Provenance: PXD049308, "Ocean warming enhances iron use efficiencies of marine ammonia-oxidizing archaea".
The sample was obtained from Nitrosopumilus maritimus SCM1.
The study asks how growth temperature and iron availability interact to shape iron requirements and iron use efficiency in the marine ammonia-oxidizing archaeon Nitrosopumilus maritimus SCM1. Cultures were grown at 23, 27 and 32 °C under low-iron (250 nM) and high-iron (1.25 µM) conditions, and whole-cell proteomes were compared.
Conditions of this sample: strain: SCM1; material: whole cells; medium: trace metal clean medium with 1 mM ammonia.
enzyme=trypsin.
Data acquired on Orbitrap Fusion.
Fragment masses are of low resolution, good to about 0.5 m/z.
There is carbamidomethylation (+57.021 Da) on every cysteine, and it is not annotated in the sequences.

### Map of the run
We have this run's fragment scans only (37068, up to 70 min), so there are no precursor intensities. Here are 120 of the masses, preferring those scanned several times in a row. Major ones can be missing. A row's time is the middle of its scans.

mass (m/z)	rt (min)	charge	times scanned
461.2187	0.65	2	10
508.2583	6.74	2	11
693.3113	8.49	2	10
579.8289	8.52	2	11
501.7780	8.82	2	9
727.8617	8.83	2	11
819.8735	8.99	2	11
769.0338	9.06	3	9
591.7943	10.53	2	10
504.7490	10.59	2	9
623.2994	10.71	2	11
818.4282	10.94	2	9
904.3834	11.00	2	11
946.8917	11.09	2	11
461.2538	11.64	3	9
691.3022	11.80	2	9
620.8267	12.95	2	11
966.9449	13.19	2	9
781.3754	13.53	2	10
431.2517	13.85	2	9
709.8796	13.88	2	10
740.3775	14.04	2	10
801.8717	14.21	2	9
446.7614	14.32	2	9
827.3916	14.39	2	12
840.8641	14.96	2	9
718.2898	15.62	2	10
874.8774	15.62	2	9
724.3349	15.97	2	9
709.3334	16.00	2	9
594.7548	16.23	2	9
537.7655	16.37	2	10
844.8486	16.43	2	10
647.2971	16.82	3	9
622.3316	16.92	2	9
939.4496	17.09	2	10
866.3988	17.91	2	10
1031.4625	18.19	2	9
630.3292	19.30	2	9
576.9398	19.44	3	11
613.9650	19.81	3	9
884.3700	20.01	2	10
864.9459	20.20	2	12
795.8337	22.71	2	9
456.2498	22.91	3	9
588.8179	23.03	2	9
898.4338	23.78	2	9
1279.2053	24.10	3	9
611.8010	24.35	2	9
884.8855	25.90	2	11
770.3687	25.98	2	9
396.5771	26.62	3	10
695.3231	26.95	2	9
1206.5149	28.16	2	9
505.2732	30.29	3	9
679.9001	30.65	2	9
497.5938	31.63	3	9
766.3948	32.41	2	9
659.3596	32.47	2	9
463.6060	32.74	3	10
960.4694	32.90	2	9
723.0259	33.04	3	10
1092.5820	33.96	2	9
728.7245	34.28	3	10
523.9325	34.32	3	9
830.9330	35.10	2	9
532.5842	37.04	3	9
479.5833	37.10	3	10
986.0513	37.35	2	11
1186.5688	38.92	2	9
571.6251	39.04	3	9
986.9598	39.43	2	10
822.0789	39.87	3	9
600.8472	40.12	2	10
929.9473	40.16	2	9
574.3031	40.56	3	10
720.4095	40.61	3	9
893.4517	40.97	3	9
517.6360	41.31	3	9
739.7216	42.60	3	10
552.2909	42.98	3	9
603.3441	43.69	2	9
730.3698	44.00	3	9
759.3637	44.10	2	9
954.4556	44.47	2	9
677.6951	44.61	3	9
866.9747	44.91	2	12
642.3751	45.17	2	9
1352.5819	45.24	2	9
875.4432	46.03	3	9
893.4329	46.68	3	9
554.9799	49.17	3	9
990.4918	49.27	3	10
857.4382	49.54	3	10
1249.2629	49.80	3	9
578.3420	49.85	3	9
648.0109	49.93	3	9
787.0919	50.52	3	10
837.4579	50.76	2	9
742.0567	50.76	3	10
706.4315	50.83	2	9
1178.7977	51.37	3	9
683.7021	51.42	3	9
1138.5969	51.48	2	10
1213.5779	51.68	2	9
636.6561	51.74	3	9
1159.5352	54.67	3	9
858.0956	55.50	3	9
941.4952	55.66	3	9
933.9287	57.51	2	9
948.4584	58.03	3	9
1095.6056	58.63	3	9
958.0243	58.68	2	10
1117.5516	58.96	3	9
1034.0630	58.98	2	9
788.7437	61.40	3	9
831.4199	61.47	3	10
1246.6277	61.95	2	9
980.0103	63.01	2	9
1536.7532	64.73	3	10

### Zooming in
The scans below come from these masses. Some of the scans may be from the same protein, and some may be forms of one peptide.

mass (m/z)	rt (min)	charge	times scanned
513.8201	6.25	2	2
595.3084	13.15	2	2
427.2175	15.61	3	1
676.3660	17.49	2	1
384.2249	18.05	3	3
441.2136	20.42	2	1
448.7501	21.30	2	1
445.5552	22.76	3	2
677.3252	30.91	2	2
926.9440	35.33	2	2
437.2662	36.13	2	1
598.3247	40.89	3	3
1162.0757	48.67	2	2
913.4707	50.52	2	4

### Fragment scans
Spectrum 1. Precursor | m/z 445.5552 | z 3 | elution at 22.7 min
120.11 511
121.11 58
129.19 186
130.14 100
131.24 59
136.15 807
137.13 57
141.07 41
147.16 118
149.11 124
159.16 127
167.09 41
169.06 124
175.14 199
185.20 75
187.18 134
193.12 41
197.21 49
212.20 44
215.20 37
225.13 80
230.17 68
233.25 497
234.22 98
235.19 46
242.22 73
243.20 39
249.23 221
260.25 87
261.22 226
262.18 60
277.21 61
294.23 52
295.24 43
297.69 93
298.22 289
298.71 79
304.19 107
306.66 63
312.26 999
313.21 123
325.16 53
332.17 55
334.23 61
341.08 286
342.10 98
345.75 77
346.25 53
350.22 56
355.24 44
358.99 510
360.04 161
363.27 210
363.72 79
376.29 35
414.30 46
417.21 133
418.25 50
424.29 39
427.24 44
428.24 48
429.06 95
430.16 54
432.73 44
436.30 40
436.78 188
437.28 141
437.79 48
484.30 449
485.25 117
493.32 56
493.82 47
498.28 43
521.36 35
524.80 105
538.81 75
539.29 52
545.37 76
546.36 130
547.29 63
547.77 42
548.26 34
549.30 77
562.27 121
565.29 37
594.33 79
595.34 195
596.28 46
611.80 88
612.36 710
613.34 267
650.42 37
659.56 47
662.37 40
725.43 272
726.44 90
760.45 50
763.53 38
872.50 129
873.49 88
Peptide call: EGYIFLQGDHR, probability 99%
From: Protein translation factor SUI1 homolog (Nmar_0622, A9A389)
Assignments:
  175.14 y1
  312.26 y2
  427.24 y3
  484.30 y4
  612.36 y5
  725.43 y6
  363.27 y6²⁺
  872.50 y7
  436.78 y7²⁺
  493.32 y8²⁺
  187.18 b2
  350.22 b3
  294.23 y2-H2O
  169.06 b2-H2O
  332.17 b3-H2O
  159.16 a2
  120.11 Imm-F
  136.15 Imm-Y
  485.25 y4 iso1
  613.34 y5 iso1
  726.44 y6 iso1
  873.49 y7 iso1

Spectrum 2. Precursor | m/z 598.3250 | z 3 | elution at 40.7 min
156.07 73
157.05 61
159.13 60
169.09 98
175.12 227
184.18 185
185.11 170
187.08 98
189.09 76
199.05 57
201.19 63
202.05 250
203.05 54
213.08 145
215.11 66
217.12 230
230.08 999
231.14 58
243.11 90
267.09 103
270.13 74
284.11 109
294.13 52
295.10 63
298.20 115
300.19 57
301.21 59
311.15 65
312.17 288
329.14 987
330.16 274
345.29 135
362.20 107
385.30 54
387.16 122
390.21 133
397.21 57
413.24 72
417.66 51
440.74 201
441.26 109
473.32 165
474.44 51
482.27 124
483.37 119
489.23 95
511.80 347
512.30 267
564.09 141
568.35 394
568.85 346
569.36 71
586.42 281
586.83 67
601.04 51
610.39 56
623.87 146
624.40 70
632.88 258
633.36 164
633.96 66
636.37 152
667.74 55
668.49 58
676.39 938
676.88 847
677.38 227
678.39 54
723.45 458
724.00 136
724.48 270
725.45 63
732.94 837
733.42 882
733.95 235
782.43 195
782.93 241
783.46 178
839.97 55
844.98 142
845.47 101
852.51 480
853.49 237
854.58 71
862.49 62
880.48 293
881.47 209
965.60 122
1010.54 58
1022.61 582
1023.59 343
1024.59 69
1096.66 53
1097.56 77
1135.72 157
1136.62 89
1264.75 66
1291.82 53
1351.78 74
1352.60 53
Peptide call: NDVLSELGLEHLQAVR, probability 99%
From: SUF system FeS assembly protein, NifU family (Nmar_0498, A9A1A8)
Assignments:
  175.12 y1
  345.29 y3
  473.32 y4
  586.42 y5
  723.45 y6
  362.20 y6²⁺
  852.51 y7
  965.60 y8
  1022.61 y9
  511.80 y9²⁺
  1135.72 y10
  1264.75 y11
  632.88 y11²⁺
  1351.78 y12
  676.39 y12²⁺
  732.94 y13²⁺
  489.23 y13³⁺
  782.93 y14²⁺
  839.97 y15²⁺
  230.08 b2
  329.14 b3
  623.87 y11-H2O²⁺
  724.00 y13-H2O²⁺
  213.08 b2-NH3
  311.15 b3-H2O
  312.17 b3-NH3
  202.05 a2
  301.21 a3
  568.35 y10²⁺ or y5-H2O
  474.44 y4 iso1
  853.49 y7 iso1
  1023.59 y9 iso1
  1136.62 y10 iso1
  1352.60 y12 iso1

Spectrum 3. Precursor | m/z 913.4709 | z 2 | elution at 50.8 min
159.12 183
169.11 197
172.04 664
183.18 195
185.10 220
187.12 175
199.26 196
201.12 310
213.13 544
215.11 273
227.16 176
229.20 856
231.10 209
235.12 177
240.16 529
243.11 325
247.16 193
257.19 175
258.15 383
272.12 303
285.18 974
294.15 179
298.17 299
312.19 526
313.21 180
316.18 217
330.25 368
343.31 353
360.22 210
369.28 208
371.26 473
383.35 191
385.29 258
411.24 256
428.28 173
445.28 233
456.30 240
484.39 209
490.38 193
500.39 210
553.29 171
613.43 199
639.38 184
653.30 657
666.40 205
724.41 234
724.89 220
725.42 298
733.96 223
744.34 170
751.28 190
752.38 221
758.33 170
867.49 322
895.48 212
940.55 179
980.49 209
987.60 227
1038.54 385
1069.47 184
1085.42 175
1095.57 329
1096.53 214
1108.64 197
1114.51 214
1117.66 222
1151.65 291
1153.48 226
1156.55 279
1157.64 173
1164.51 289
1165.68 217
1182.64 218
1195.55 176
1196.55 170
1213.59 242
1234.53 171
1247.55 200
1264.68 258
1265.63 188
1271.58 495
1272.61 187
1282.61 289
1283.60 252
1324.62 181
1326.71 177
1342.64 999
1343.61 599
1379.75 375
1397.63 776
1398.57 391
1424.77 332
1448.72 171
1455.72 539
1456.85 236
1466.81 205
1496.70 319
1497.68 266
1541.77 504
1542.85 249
Peptide call: NGISNTNISHILDSLEV, probability 99%
From: Pyruvate ferredoxin/flavodoxin oxidoreductase, beta subunit (Nmar_0414, A9A5B1)
Assignments:
  247.16 y2
  360.22 y3
  1541.77 y14
  172.04 b2
  285.18 b3
  1038.54 b10
  1151.65 b11
  1264.68 b12
  1379.75 b13
  1466.81 b14
  1448.72 b14-H2O
  257.19 a3
  1265.63 b12 iso1
  1542.85 y14 iso1

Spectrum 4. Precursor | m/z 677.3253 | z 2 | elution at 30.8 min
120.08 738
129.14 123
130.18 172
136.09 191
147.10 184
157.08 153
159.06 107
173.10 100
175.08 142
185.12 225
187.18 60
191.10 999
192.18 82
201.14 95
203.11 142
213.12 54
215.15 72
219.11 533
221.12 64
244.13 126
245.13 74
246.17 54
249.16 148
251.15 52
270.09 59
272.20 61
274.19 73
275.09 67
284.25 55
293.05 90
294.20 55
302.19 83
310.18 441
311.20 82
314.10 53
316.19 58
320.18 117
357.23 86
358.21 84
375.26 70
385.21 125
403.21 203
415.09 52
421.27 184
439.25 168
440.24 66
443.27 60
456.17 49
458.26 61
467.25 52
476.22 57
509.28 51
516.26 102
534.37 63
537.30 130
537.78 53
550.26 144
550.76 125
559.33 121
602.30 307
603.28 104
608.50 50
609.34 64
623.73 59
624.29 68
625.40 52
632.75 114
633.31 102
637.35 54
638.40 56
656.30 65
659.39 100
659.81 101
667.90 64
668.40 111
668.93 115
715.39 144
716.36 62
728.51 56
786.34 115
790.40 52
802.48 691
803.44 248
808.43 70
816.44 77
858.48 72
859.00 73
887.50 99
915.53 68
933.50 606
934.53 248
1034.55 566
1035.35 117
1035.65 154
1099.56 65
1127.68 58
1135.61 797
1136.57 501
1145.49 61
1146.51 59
Peptide call: AFTTMSLYEYK, probability 99%
From: Nucleotidyl transferase (Nmar_0541, A9A224)
Assignments:
  147.10 y1
  310.18 y2
  439.25 y3
  602.30 y4
  715.39 y5
  802.48 y6
  933.50 y7
  467.25 y7²⁺
  1034.55 y8
  1135.61 y9
  219.11 b2
  320.18 b3
  421.27 b4
  129.14 y1-H2O
  130.18 y1-NH3
  201.14 b2-H2O
  302.19 b3-H2O
  403.21 b4-H2O
  534.37 b5-H2O
  191.10 a2
  887.50 a8
  668.40 parent-H2O²⁺
  120.08 Imm-F
  136.09 Imm-Y
  440.24 y3 iso1
  603.28 y4 iso1
  716.36 y5 iso1
  803.44 y6 iso1
  934.53 y7 iso1
  1035.35 y8 iso1
  1136.57 y9 iso1

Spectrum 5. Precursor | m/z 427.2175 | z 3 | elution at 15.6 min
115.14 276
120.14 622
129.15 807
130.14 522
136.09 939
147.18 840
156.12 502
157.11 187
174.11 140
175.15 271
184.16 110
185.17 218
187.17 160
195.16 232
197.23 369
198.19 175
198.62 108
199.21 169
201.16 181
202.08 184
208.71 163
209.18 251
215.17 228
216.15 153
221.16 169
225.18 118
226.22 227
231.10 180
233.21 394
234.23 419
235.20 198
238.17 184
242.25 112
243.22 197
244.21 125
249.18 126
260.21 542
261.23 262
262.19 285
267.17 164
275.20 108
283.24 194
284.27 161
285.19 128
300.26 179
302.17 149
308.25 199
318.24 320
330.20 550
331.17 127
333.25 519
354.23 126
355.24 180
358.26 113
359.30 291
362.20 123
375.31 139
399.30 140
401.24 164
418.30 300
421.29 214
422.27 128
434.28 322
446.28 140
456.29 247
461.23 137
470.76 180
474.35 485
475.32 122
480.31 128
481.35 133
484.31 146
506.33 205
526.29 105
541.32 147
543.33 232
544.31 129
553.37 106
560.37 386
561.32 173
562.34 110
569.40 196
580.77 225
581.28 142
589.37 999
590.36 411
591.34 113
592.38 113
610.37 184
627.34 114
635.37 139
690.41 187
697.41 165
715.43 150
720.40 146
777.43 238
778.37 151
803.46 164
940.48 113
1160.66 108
Peptide call: NKPYGMDDVIK, probability 99%
From: Nucleotidyl transferase (Nmar_0541, A9A224)
Assignments:
  147.18 y1
  260.21 y2
  359.30 y3
  474.35 y4
  589.37 y5
  720.40 y6
  777.43 y7
  940.48 y8
  470.76 y8²⁺
  243.22 b2
  560.37 b5
  461.23 b8²⁺
  129.15 y1-H2O
  242.25 y2-H2O
  456.29 y4-H2O
  225.18 b2-H2O
  215.17 a2
  136.09 Imm-Y
  475.32 y4 iso1
  561.32 b5 iso1
  590.36 y5 iso1
  778.37 y7 iso1

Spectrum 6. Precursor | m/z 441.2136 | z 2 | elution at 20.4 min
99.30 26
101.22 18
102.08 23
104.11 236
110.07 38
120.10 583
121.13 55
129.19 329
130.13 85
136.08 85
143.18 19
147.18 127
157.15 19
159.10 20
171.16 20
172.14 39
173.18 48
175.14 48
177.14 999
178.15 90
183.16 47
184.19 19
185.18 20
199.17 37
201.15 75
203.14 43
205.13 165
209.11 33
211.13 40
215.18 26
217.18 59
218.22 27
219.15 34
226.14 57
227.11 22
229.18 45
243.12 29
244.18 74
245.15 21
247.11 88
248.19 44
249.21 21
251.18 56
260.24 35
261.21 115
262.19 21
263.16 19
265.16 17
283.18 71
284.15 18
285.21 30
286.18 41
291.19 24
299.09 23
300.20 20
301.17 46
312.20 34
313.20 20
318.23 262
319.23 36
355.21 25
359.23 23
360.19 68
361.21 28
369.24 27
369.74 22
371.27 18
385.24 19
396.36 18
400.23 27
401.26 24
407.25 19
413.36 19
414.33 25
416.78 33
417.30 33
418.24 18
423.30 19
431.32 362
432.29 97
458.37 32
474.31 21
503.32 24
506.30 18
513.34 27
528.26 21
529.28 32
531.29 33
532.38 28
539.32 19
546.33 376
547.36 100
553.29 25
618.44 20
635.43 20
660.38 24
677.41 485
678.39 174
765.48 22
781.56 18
Peptide call: GFMDIGNK, probability 99%
From: Nucleotidyl transferase (Nmar_0541, A9A224)
Assignments:
  147.18 y1
  261.21 y2
  318.23 y3
  431.32 y4
  546.33 y5
  677.41 y6
  205.13 b2
  129.19 y1-H2O
  244.18 y2-NH3
  301.17 y3-NH3
  414.33 y4-NH3
  529.28 y5-NH3
  660.38 y6-NH3
  177.14 a2
  104.11 Imm-M
  120.10 Imm-F
  547.36 y5 iso1
  678.39 y6 iso1

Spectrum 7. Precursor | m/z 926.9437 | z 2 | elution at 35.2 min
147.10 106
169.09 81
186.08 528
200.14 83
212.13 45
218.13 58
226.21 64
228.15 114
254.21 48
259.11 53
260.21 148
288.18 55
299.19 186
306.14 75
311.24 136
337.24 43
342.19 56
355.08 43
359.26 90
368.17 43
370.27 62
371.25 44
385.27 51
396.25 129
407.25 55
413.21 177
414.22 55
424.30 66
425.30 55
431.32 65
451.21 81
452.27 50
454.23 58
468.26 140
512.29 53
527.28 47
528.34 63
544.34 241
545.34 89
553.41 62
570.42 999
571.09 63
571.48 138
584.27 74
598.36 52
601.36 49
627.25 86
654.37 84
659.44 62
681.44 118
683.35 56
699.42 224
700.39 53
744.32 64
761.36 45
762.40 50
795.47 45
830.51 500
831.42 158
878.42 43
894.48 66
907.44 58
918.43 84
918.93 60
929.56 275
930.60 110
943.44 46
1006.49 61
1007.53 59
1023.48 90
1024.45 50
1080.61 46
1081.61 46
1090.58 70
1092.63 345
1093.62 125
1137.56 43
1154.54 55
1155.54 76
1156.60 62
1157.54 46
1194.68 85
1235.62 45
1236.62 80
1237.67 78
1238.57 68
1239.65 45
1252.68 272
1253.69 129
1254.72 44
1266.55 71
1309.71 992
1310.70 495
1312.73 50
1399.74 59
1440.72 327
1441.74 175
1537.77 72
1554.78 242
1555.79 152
Peptide call: ANINMGCYVMEPNVLK, probability 99%
From: Nucleotidyl transferase (Nmar_0541, A9A224)
Assignments:
  147.10 y1
  260.21 y2
  359.26 y3
  570.42 y5
  699.42 y6
  830.51 y7
  929.56 y8
  1092.63 y9
  1252.68 y10
  1309.71 y11
  1440.72 y12
  1554.78 y13
  186.08 b2
  299.19 b3
  413.21 b4
  544.34 b5
  601.36 b6
  761.36 b7
  1023.48 b9
  1154.54 b10
  553.41 y5-NH3
  681.44 y6-H2O
  1235.62 y10-NH3
  1537.77 y13-NH3
  169.09 b2-NH3
  396.25 b4-NH3
  527.28 b5-NH3
  584.27 b6-NH3
  744.32 b7-NH3
  907.44 b8-NH3
  1006.49 b9-NH3
  1137.56 b10-NH3
  1266.55 b11-NH3
  385.27 a4
  414.22 b4 iso1
  545.34 b5 iso1
  700.39 y6 iso1
  831.42 y7 iso1
  930.60 y8 iso1
  1024.45 b9 iso1
  1093.62 y9 iso1
  1253.69 y10 iso1
  1310.70 y11 iso1
  1441.74 y12 iso1
  1555.79 y13 iso1

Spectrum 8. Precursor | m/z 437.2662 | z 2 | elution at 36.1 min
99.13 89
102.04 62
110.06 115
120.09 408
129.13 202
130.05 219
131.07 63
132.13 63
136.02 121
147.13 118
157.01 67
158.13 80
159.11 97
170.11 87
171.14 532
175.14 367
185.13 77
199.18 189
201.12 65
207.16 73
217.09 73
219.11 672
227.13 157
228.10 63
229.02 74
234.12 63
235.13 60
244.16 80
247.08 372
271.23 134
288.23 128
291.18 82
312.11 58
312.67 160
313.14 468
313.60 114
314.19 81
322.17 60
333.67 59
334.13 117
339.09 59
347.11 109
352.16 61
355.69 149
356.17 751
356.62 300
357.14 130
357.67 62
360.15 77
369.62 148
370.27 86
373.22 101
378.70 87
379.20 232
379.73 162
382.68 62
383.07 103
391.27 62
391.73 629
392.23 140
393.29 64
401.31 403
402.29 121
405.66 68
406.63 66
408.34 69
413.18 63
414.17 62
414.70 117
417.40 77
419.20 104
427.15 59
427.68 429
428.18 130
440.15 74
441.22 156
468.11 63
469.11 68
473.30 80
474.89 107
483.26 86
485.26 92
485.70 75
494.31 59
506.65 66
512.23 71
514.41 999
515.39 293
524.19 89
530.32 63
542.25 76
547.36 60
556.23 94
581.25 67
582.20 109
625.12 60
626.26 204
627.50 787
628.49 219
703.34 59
Peptide call: DMILILR, probability 99%
From: Cell division protein SepF (Nmar_1726, A9A2U5)
Assignments:
  175.14 y1
  288.23 y2
  401.31 y3
  514.41 y4
  627.50 y5
  379.73 y6²⁺
  247.08 b2
  360.15 b3
  473.30 b4
  158.13 y1-NH3
  271.23 y2-NH3
  229.02 b2-H2O
  219.11 a2
  428.18 parent-H2O²⁺
  402.29 y3 iso1
  515.39 y4 iso1
  628.49 y5 iso1

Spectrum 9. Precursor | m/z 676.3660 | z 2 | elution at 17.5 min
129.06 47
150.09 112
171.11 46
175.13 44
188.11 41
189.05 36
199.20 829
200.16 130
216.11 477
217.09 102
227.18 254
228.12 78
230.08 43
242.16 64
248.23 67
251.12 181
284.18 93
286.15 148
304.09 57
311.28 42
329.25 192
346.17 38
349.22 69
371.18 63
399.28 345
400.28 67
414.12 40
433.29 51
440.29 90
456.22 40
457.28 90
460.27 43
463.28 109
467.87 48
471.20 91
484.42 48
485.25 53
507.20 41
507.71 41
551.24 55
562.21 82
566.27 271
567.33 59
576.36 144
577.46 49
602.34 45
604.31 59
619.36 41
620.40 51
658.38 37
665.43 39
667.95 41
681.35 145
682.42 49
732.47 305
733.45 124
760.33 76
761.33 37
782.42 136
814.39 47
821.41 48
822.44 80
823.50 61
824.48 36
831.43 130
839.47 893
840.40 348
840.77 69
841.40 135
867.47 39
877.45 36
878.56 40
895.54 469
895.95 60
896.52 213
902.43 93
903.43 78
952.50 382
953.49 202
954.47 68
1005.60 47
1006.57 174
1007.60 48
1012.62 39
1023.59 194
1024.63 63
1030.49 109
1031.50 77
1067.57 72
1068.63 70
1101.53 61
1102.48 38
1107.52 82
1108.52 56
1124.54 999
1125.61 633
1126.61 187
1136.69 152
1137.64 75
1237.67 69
Peptide call: TNLQYGVINTTK, probability 99%
From: Nucleotidyl transferase (Nmar_0541, A9A224)
Assignments:
  248.23 y2
  349.22 y3
  463.28 y4
  576.36 y5
  732.47 y7
  895.54 y8
  1023.59 y9
  1136.69 y10
  216.11 b2
  329.25 b3
  457.28 b4
  620.40 b5
  658.38 y6-NH3
  877.45 y8-H2O
  878.56 y8-NH3
  1005.60 y9-H2O
  1006.57 y9-NH3
  199.20 b2-NH3
  311.28 b3-H2O
  440.29 b4-NH3
  602.34 b5-H2O
  188.11 a2
  577.46 y5 iso1
  733.45 y7 iso1
  1007.60 y9-NH3 iso1
  1024.63 y9 iso1
  1137.64 y10 iso1

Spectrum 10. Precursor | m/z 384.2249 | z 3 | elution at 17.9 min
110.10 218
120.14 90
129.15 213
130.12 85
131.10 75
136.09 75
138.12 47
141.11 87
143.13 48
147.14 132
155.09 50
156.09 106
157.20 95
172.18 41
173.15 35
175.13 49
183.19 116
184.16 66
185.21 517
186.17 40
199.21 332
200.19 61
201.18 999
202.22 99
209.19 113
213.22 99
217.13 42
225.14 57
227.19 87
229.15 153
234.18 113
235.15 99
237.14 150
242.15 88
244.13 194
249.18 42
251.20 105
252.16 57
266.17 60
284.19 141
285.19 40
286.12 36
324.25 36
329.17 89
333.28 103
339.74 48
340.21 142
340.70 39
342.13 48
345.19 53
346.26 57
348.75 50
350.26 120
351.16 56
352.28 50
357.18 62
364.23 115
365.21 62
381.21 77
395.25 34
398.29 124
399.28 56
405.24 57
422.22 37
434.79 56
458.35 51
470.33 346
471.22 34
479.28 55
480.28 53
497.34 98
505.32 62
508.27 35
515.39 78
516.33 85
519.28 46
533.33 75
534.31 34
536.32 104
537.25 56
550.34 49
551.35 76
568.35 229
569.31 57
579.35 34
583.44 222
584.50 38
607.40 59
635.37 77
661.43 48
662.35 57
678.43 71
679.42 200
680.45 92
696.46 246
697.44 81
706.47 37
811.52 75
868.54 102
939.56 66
Peptide call: DLIIQAVNHK, probability 99%
From: Pyruvate ferredoxin/flavodoxin oxidoreductase, beta subunit (Nmar_0414, A9A5B1)
Assignments:
  147.14 y1
  284.19 y2
  398.29 y3
  497.34 y4
  568.35 y5
  696.46 y6
  348.75 y6²⁺
  405.24 y7²⁺
  229.15 b2
  583.44 b5
  129.15 y1-H2O
  266.17 y2-H2O
  381.21 y3-NH3
  479.28 y4-H2O
  679.42 y6-NH3
  324.25 b3-H2O
  201.18 a2
  110.10 Imm-H
  569.31 y5 iso1
  584.50 b5 iso1
  680.45 y6-NH3 iso1
  697.44 y6 iso1

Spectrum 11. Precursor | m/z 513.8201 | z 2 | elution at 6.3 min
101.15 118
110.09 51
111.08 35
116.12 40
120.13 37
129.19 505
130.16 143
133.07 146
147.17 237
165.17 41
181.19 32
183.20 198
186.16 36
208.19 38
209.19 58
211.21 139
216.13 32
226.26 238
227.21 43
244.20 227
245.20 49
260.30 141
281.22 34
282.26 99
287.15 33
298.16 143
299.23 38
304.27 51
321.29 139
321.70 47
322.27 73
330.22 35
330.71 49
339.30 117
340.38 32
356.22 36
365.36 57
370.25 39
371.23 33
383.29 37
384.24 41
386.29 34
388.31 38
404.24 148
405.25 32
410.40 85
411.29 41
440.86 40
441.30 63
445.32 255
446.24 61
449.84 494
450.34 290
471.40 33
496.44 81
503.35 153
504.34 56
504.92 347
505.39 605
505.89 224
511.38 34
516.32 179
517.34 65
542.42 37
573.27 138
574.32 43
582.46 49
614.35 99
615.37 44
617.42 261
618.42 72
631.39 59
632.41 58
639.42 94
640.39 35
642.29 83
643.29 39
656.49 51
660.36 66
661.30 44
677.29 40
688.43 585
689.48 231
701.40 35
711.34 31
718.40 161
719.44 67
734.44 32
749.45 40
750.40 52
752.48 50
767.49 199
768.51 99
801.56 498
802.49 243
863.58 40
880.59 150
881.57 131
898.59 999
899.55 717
Peptide call: KPLATAGQLK, probability 99%
From: Nucleotidyl transferase (Nmar_0541, A9A224)
Assignments:
  147.17 y1
  260.30 y2
  388.31 y3
  445.32 y4
  516.32 y5
  617.42 y6
  688.43 y7
  801.56 y8
  898.59 y9
  449.84 y9²⁺
  226.26 b2
  339.30 b3
  410.40 b4
  511.38 b5
  582.46 b6
  639.42 b7
  767.49 b8
  880.59 b9
  129.19 y1-H2O
  370.25 y3-H2O
  208.19 b2-H2O
  209.19 b2-NH3
  321.29 b3-H2O
  749.45 b8-H2O
  750.40 b8-NH3
  863.58 b9-NH3
  101.15 a1
  504.92 parent-H2O²⁺
  446.24 y4 iso1
  517.34 y5 iso1
  618.42 y6 iso1
  640.39 b7 iso1
  689.48 y7 iso1
  768.51 b8 iso1
  802.49 y8 iso1
  899.55 y9 iso1

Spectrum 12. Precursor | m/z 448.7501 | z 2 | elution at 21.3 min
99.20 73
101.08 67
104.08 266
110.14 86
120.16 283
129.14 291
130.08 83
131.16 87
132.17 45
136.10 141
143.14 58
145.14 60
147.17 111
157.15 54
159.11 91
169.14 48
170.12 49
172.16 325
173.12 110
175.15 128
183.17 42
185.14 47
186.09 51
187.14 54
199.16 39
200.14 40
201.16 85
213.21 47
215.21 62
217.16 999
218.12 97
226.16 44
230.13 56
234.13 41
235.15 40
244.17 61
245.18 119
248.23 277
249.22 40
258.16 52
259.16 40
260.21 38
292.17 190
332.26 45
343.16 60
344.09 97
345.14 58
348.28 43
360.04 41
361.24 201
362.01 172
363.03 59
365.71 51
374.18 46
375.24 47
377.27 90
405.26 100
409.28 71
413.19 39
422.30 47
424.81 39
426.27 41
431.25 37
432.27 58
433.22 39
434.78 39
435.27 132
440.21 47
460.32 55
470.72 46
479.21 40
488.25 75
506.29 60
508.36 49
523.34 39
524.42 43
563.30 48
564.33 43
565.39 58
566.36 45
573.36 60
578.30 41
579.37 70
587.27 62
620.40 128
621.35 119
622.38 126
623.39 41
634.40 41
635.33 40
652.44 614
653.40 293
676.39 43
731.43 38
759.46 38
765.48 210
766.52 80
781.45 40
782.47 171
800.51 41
Peptide call: MISGFITK, probability 99%
From: Nucleotidyl transferase (Nmar_0541, A9A224)
Assignments:
  147.17 y1
  248.23 y2
  361.24 y3
  508.36 y4
  565.39 y5
  652.44 y6
  765.48 y7
  245.18 b2
  332.26 b3
  129.14 y1-H2O
  634.40 y6-H2O
  217.16 a2
  120.16 Imm-F
  653.40 y6 iso1
  766.52 y7 iso1

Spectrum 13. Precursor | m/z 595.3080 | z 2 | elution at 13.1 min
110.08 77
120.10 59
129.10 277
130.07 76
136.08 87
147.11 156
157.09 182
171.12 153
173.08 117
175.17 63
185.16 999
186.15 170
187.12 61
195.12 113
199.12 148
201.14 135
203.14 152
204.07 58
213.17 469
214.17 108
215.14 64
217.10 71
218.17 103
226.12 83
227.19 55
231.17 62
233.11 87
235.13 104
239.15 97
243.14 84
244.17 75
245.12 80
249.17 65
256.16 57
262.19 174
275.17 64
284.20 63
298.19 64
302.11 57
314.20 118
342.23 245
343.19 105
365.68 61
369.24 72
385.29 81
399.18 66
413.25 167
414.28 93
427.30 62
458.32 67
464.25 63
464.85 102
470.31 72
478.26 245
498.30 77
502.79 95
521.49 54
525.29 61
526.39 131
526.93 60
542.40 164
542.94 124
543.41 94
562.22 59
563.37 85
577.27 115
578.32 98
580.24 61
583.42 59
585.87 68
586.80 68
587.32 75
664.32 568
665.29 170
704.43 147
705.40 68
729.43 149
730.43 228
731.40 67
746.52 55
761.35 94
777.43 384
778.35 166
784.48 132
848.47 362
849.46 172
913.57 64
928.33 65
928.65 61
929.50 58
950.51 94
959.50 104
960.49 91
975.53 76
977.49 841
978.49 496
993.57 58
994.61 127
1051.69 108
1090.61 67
Peptide call: VIEALADSESR, probability 99%
From: Transcriptional regulator (Nmar_0877, A9A1D8)
Assignments:
  175.17 y1
  262.19 y2
  478.26 y4
  664.32 y6
  777.43 y7
  848.47 y8
  977.49 y9
  1090.61 y10
  213.17 b2
  342.23 b3
  413.25 b4
  526.39 b5
  157.09 y1-H2O
  245.12 y2-NH3
  959.50 y9-H2O
  195.12 b2-H2O
  185.16 a2
  314.20 a3
  385.29 a4
  665.29 y6 iso1
  778.35 y7 iso1
  849.46 y8 iso1
  978.49 y9 iso1

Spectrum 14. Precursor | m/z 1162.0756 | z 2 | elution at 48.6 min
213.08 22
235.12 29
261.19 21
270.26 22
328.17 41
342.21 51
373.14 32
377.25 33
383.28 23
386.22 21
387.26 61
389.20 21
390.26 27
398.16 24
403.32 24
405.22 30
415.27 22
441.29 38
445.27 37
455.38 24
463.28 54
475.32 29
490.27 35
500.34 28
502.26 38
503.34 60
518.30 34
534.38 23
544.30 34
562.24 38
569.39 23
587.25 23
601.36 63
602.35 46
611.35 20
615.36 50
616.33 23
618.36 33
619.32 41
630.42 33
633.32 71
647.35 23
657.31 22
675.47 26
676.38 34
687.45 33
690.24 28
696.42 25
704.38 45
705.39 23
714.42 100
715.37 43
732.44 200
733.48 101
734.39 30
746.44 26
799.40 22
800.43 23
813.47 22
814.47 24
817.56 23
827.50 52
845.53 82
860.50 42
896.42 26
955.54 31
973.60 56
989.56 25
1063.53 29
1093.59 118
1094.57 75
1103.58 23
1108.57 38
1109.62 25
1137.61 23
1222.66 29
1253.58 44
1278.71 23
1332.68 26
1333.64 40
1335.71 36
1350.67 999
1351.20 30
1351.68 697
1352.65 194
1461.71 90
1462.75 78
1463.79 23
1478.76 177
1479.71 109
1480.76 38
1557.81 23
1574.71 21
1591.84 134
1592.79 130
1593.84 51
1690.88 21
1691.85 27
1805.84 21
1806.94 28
Peptide call: GLSFLDVLQPCPTYNDLNTR, probability 99%
From: Pyruvate ferredoxin/flavodoxin oxidoreductase, beta subunit (Nmar_0414, A9A5B1)
Assignments:
  390.26 y3
  503.34 y4
  618.36 y5
  1093.59 y9
  1253.58 y10
  1350.67 y11
  1478.76 y12
  1690.88 y14
  1805.84 y15
  405.22 b4
  518.30 b5
  633.32 b6
  845.53 b8
  973.60 b9
  601.36 y5-NH3
  1332.68 y11-H2O
  1333.64 y11-NH3
  1461.71 y12-NH3
  387.26 b4-H2O
  500.34 b5-H2O
  615.36 b6-H2O
  827.50 b8-H2O
  955.54 b9-H2O
  377.25 a4
  490.27 a5
  704.38 a7
  817.56 a8
  714.42 b7-H2O or y6-H2O
  732.44 y6 or b7
  1591.84 y13 or b14
  616.33 b6-H2O iso1
  1094.57 y9 iso1
  1462.75 y12-NH3 iso1
  1479.71 y12 iso1
  1691.85 y14 iso1
  1806.94 y15 iso1

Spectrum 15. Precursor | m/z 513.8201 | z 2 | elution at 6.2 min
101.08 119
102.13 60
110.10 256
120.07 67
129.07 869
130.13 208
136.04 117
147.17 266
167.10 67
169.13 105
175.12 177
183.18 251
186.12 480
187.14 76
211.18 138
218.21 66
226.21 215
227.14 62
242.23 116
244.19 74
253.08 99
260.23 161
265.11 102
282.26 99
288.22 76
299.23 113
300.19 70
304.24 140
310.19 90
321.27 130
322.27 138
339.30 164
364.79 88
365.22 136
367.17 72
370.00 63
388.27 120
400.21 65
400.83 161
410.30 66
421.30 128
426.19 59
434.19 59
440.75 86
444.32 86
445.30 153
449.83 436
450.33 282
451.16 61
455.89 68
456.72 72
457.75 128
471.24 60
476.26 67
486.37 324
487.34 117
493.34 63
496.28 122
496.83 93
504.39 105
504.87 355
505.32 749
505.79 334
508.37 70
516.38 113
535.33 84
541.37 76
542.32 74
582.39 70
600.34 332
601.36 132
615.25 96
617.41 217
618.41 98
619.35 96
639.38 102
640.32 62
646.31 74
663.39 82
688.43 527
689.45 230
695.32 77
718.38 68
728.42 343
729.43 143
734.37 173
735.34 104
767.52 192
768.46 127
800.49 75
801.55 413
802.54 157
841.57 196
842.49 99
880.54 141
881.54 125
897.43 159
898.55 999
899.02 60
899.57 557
Same precursor as scan 11 and at about the same time. Shared peaks include that scan's y3, y4, y5, y6, y7, y8, y9 and y9²⁺.
Peptide call: KPLATAGQLK, probability 99%
From: Nucleotidyl transferase (Nmar_0541, A9A224)
Assignments:
  147.17 y1
  260.23 y2
  388.27 y3
  445.30 y4
  516.38 y5
  617.41 y6
  688.43 y7
  801.55 y8
  898.55 y9
  449.83 y9²⁺
  226.21 b2
  339.30 b3
  410.30 b4
  582.39 b6
  639.38 b7
  767.52 b8
  880.54 b9
  129.07 y1-H2O
  242.23 y2-H2O
  600.34 y6-NH3
  321.27 b3-H2O
  322.27 b3-NH3
  493.34 b5-H2O
  101.08 a1
  504.87 parent-H2O²⁺
  601.36 y6-NH3 iso1
  618.41 y6 iso1
  689.45 y7 iso1
  802.54 y8 iso1

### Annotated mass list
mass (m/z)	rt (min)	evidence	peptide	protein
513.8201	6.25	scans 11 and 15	KPLATAGQLK	Nucleotidyl transferase (A9A224)
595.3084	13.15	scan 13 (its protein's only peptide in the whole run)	VIEALADSESR	Transcriptional regulator (A9A1D8) (rests on one peptide)
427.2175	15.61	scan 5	NKPYGMDDVIK	Nucleotidyl transferase (A9A224)
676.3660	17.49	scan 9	TNLQYGVINTTK	Nucleotidyl transferase (A9A224)
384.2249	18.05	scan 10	DLIIQAVNHK	Pyruvate ferredoxin/flavodoxin oxidoreductase, beta subunit (A9A5B1)
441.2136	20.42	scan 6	GFMDIGNK	Nucleotidyl transferase (A9A224)
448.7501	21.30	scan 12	MISGFITK	Nucleotidyl transferase (A9A224)
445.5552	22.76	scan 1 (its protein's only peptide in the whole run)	EGYIFLQGDHR	Nmar_0622 (rests on one peptide)
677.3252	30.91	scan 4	AFTTMSLYEYK	Nucleotidyl transferase (A9A224)
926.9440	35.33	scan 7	ANINMGCYVMEPNVLK	Nucleotidyl transferase (A9A224)
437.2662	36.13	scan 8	DMILILR	Cell division protein SepF (A9A2U5)
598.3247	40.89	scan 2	NDVLSELGLEHLQAVR	SUF system FeS assembly protein, NifU family (A9A1A8)
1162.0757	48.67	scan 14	GLSFLDVLQPCPTYNDLNTR	Pyruvate ferredoxin/flavodoxin oxidoreductase, beta subunit (A9A5B1)
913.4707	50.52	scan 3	NGISNTNISHILDSLEV	Pyruvate ferredoxin/flavodoxin oxidoreductase, beta subunit (A9A5B1)

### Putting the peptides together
- Scans 3, 10 and 14: 3 peptides of Pyruvate ferredoxin/flavodoxin oxidoreductase, beta subunit (Nmar_0414, A9A5B1). These scans cover residues 180-209 and 304-320 of its 320 residues.
- Scans 4, 5, 6, 7, 9, 11, 12 and 15: 7 peptides of Nucleotidyl transferase (Nmar_0541, A9A224). These scans cover residues 84-93, 128-150, 165-180, 185-195, 203-210 and 212-219 of its 238 residues.